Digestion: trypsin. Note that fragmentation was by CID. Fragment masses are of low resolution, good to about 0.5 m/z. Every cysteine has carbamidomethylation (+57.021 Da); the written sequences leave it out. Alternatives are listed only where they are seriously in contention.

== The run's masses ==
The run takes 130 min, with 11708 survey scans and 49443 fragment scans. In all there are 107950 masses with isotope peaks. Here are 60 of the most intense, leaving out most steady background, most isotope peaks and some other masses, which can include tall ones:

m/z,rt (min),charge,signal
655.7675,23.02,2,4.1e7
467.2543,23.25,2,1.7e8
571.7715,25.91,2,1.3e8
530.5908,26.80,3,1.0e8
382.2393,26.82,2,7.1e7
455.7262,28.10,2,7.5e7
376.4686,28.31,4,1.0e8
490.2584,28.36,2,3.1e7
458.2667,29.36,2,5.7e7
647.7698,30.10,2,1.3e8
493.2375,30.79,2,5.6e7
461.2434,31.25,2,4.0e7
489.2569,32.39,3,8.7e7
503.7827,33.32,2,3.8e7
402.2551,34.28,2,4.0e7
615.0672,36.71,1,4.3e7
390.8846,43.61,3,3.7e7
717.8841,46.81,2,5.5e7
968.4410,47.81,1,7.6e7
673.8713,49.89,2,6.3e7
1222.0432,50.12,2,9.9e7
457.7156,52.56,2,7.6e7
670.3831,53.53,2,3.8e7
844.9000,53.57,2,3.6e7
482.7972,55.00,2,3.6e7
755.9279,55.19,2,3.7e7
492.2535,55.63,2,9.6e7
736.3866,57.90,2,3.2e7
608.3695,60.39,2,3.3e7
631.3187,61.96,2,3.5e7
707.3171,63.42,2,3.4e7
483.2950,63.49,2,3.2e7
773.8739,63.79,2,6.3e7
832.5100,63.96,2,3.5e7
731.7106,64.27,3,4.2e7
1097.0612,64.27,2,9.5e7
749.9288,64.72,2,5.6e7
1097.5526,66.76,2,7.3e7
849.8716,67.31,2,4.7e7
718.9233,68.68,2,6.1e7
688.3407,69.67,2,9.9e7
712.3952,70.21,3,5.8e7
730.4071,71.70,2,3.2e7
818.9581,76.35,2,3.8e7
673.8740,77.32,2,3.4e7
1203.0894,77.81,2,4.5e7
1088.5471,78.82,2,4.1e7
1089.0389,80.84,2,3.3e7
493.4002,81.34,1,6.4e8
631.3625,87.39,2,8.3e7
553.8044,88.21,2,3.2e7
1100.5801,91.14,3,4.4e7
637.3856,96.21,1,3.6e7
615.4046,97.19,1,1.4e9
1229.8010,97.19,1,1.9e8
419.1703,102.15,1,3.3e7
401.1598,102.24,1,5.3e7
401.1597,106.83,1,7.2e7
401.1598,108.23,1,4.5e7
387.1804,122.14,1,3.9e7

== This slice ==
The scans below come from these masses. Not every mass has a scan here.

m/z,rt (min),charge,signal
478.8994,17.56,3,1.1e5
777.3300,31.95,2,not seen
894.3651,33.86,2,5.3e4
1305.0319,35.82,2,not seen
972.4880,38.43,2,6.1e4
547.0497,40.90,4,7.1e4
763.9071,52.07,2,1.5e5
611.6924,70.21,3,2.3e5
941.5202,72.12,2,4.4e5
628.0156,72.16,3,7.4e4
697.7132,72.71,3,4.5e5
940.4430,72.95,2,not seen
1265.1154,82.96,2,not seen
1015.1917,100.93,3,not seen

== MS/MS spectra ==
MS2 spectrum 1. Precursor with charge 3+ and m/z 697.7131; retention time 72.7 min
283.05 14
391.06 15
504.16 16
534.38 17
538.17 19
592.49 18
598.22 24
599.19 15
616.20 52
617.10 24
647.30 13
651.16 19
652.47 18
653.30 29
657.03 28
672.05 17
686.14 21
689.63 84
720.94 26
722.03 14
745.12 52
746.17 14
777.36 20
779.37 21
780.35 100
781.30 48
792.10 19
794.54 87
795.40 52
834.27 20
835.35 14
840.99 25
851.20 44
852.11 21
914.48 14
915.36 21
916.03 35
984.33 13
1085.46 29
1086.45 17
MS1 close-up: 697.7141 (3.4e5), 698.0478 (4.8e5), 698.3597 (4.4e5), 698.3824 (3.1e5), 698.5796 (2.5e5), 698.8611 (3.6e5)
Peak assignments: 391.06 -> b(3), 504.16 -> b(4), 538.17 -> y(4), 592.49 -> b(10)^2, 616.20 -> y(11)^2, 651.16 -> y(5), 657.03 -> b(11)^2, 720.94 -> b(13)^2, 745.12 -> y(13)^2, 777.36 -> b(14)^2, 779.37 -> y(7), 794.54 -> y(14)^2, 851.20 -> y(15)^2, 915.36 -> y(16)^2
ID: FNEIVTRPLLEGALDTFR (prob. 0.99)

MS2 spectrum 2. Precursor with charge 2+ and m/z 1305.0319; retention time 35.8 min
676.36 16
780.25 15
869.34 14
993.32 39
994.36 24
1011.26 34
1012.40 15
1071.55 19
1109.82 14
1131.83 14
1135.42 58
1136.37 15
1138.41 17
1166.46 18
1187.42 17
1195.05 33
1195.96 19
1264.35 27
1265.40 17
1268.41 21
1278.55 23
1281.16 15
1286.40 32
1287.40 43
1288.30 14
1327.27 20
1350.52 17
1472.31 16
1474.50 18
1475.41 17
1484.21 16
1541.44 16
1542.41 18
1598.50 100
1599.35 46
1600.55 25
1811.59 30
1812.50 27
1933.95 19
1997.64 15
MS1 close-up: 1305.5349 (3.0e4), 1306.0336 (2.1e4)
Peak assignments: 676.36 -> y(6), 780.25 -> b(9)-H2O, 993.32 -> b(12)-H2O, 994.36 -> b(12)-H2O+i, 1011.26 -> b(12), 1012.40 -> b(12)+i, 1109.82 -> y(23)^2, 1135.42 -> y(11), 1136.37 -> y(11)+i, 1166.46 -> y(25)^2, 1195.05 -> y(26)^2, 1264.35 -> y(12), 1265.40 -> y(12)+i, 1474.50 -> b(17), 1475.41 -> b(17)+i, 1541.44 -> y(15), 1542.41 -> y(15)+i, 1598.50 -> y(16), 1599.35 -> y(16)+i, 1811.59 -> y(19), 1812.50 -> y(19)+i, 1997.64 -> y(21)
ID: YGGGGYGGEGGVGGGYEGGSEESSEEPK (prob. 0.90)

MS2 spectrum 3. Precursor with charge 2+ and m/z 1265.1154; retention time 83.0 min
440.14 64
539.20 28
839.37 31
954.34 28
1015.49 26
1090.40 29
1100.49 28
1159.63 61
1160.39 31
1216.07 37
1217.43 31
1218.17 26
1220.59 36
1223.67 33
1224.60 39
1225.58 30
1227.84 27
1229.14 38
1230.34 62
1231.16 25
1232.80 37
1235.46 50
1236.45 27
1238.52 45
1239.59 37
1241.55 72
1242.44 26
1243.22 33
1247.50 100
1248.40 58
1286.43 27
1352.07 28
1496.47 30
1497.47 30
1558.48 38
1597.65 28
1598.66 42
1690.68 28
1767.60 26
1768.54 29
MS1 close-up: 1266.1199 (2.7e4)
Peak assignments: 440.14 -> y(4), 539.20 -> y(5), 839.37 -> y(8), 954.34 -> y(9), 1015.49 -> b(10)-H2O, 1090.40 -> b(11), 1496.47 -> y(15), 1497.47 -> y(15)+i, 1597.65 -> y(16), 1690.68 -> b(17), 1767.60 -> y(18), 1768.54 -> y(18)+i
ID: IGDFVDDGLTGGIDSIDGGWVPAPR (prob. 0.90)

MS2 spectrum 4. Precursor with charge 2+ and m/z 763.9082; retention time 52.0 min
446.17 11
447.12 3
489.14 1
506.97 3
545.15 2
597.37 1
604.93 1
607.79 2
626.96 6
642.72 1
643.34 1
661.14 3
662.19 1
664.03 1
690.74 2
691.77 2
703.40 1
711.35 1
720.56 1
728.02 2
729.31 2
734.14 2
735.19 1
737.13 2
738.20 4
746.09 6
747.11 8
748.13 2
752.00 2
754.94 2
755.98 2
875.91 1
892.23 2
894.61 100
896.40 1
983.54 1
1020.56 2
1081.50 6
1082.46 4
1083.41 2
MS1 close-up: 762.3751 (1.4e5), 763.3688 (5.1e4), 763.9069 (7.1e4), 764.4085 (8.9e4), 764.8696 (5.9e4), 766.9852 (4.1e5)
Peak assignments: 446.17 -> y(4), 447.12 -> y(4)+i, 607.79 -> y(11)^2, 754.94 -> precursor-H2O^2, 1081.50 -> b(10), 1082.46 -> b(10)+i
ID: VNVIEAQDLVPSDK (prob. 0.60) / anything else (prob. 0.40)

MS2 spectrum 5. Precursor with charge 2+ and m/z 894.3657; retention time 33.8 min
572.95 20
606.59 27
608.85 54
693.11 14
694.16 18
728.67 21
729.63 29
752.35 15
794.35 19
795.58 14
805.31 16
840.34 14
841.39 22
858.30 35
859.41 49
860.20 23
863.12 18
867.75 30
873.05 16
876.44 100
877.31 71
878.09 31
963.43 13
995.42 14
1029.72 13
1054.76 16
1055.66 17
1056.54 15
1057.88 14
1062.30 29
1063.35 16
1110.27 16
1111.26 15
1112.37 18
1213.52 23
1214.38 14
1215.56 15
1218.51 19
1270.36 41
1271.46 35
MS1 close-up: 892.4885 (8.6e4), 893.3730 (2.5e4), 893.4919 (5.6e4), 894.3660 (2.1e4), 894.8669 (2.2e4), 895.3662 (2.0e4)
Peak assignments: 693.11 -> y(7), 794.35 -> y(14)^2, 963.43 -> b(8)-H2O, 995.42 -> y(10), 1110.27 -> y(11), 1270.36 -> y(12), 1271.46 -> y(12)+i
ID: EAMWCDSTNSTTEAGK (prob. 0.90)

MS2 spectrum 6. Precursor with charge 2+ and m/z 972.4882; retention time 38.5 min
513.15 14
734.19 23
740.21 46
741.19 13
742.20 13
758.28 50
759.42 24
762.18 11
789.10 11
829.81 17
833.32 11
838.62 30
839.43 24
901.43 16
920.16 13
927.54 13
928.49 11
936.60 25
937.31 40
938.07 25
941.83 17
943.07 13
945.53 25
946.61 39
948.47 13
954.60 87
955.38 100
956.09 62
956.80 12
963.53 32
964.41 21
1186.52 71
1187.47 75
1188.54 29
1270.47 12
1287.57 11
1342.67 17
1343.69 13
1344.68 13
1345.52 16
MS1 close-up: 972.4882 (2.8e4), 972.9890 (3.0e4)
Peak assignments: 513.15 -> b(6), 734.19 -> y(7), 740.21 -> b(9)-H2O, 741.19 -> b(9)-H2O+i, 758.28 -> b(9), 759.42 -> b(9)+i, 833.32 -> y(8), 963.53 -> precursor-H2O^2, 1186.52 -> y(12), 1270.47 -> y(13)-NH3, 1287.57 -> y(13)
ID: DALAAASGTPGAQVNSGEVTK (prob. 0.90)

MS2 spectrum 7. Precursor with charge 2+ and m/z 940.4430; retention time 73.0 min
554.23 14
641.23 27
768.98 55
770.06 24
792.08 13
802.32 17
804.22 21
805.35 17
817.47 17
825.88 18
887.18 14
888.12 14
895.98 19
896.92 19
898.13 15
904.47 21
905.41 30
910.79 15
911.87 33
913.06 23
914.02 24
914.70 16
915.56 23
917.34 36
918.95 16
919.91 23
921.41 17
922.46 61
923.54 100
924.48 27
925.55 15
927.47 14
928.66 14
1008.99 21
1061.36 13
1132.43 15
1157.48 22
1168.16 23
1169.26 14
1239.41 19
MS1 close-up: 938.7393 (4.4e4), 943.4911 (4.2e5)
Peak assignments: 554.23 -> y(4), 641.23 -> y(5), 802.32 -> b(7)-NH3, 804.22 -> y(6), 1061.36 -> y(8), 1132.43 -> y(9), 1239.41 -> b(10)
ID: VMQFLEAQEYSMFTR (prob. 0.90)

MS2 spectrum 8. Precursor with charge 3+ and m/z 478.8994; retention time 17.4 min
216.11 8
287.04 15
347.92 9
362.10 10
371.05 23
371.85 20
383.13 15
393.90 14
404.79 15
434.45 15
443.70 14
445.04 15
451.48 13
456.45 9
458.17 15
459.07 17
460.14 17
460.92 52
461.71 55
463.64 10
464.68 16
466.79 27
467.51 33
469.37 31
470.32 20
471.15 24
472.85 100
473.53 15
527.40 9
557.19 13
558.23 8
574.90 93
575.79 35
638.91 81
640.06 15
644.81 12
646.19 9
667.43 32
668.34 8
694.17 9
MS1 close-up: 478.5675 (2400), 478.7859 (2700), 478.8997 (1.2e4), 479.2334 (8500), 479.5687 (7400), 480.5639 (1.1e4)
Peak assignments: 216.11 -> b(3), 287.04 -> b(4), 467.51 -> b(10)^2, 471.15 -> b(6), 472.85 -> precursor-H2O^3, 574.90 -> y(11)^2, 638.91 -> y(13)^2, 644.81 -> b(14)^2, 667.43 -> y(14)^2
ID: TGGAPSAACCAGVKK (prob. 0.90)

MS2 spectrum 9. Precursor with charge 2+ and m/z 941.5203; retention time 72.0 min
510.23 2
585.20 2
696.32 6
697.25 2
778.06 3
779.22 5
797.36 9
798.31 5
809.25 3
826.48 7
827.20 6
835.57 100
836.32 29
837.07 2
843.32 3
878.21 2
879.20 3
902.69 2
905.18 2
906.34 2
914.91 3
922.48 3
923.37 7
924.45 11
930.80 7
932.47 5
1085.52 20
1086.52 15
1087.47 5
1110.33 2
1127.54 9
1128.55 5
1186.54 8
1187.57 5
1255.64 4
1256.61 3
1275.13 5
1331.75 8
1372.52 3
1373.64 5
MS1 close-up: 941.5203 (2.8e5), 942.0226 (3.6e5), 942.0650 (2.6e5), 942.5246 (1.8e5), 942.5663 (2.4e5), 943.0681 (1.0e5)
Peak assignments: 510.23 -> b(5), 696.32 -> b(6), 697.25 -> b(6)+i, 797.36 -> b(7), 798.31 -> b(7)+i, 835.57 -> y(16)^2, 932.47 -> precursor-H2O^2, 1085.52 -> y(11), 1086.52 -> y(11)+i, 1110.33 -> b(10), 1186.54 -> y(12), 1187.57 -> y(12)+i
ID: LVPEAWTPESGLVTAALK (prob. 0.90)

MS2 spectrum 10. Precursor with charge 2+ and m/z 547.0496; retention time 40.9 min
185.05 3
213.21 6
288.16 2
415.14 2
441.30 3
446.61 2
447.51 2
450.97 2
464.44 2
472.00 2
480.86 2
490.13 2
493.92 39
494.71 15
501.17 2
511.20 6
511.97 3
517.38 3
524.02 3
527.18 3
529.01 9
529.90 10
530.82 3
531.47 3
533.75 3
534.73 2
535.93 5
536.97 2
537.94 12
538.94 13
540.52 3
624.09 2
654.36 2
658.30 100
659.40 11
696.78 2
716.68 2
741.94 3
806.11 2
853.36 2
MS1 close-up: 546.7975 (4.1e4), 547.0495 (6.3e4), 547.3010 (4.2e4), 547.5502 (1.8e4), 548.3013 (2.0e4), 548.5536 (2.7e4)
Peak assignments: none
ID: no peptide assigned

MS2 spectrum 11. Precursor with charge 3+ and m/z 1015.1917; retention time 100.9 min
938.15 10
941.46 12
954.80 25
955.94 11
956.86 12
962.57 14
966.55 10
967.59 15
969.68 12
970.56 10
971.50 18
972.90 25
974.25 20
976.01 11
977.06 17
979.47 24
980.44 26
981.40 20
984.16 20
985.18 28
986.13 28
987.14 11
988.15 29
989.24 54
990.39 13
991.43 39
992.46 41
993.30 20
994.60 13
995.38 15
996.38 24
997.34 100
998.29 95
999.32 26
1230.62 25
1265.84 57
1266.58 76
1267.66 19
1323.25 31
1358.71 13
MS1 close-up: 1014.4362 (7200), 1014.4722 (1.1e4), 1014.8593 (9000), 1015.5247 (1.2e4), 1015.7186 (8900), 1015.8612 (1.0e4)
Peak assignments: 956.86 -> y(16)^2, 992.46 -> y(17)^2, 1265.84 -> y(22)^2
ID: EAQAIADDVFALFVSEEVDKVELLYTK via the M+1 peak (prob. 0.55) / anything else (prob. 0.45)

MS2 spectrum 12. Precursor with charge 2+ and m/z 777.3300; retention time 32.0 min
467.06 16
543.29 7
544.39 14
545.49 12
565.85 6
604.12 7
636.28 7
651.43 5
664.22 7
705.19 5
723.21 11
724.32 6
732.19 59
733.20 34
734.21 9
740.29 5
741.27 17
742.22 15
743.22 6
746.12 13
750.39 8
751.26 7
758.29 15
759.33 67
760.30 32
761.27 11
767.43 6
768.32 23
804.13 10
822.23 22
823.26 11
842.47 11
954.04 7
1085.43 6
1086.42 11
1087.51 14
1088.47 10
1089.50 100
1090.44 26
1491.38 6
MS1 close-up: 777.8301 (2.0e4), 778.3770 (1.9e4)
Peak assignments: none
ID: no peptide assigned

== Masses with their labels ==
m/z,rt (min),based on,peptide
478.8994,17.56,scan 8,TGGAPSAACCAGVKK
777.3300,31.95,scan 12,not assigned
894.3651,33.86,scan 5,EAMWCDSTNSTTEAGK
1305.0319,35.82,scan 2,YGGGGYGGEGGVGGGYEGGSEESSEEPK
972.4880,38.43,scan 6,DALAAASGTPGAQVNSGEVTK
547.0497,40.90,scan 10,not assigned
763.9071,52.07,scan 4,VNVIEAQDLVPSDK (uncertain)
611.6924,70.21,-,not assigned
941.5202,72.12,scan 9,LVPEAWTPESGLVTAALK
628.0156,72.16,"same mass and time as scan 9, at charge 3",LVPEAWTPESGLVTAALK
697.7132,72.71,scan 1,FNEIVTRPLLEGALDTFR
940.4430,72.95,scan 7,VMQFLEAQEYSMFTR
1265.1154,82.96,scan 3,IGDFVDDGLTGGIDSIDGGWVPAPR
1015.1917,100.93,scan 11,EAQAIADDVFALFVSEEVDKVELLYTK via the M+1 peak (uncertain)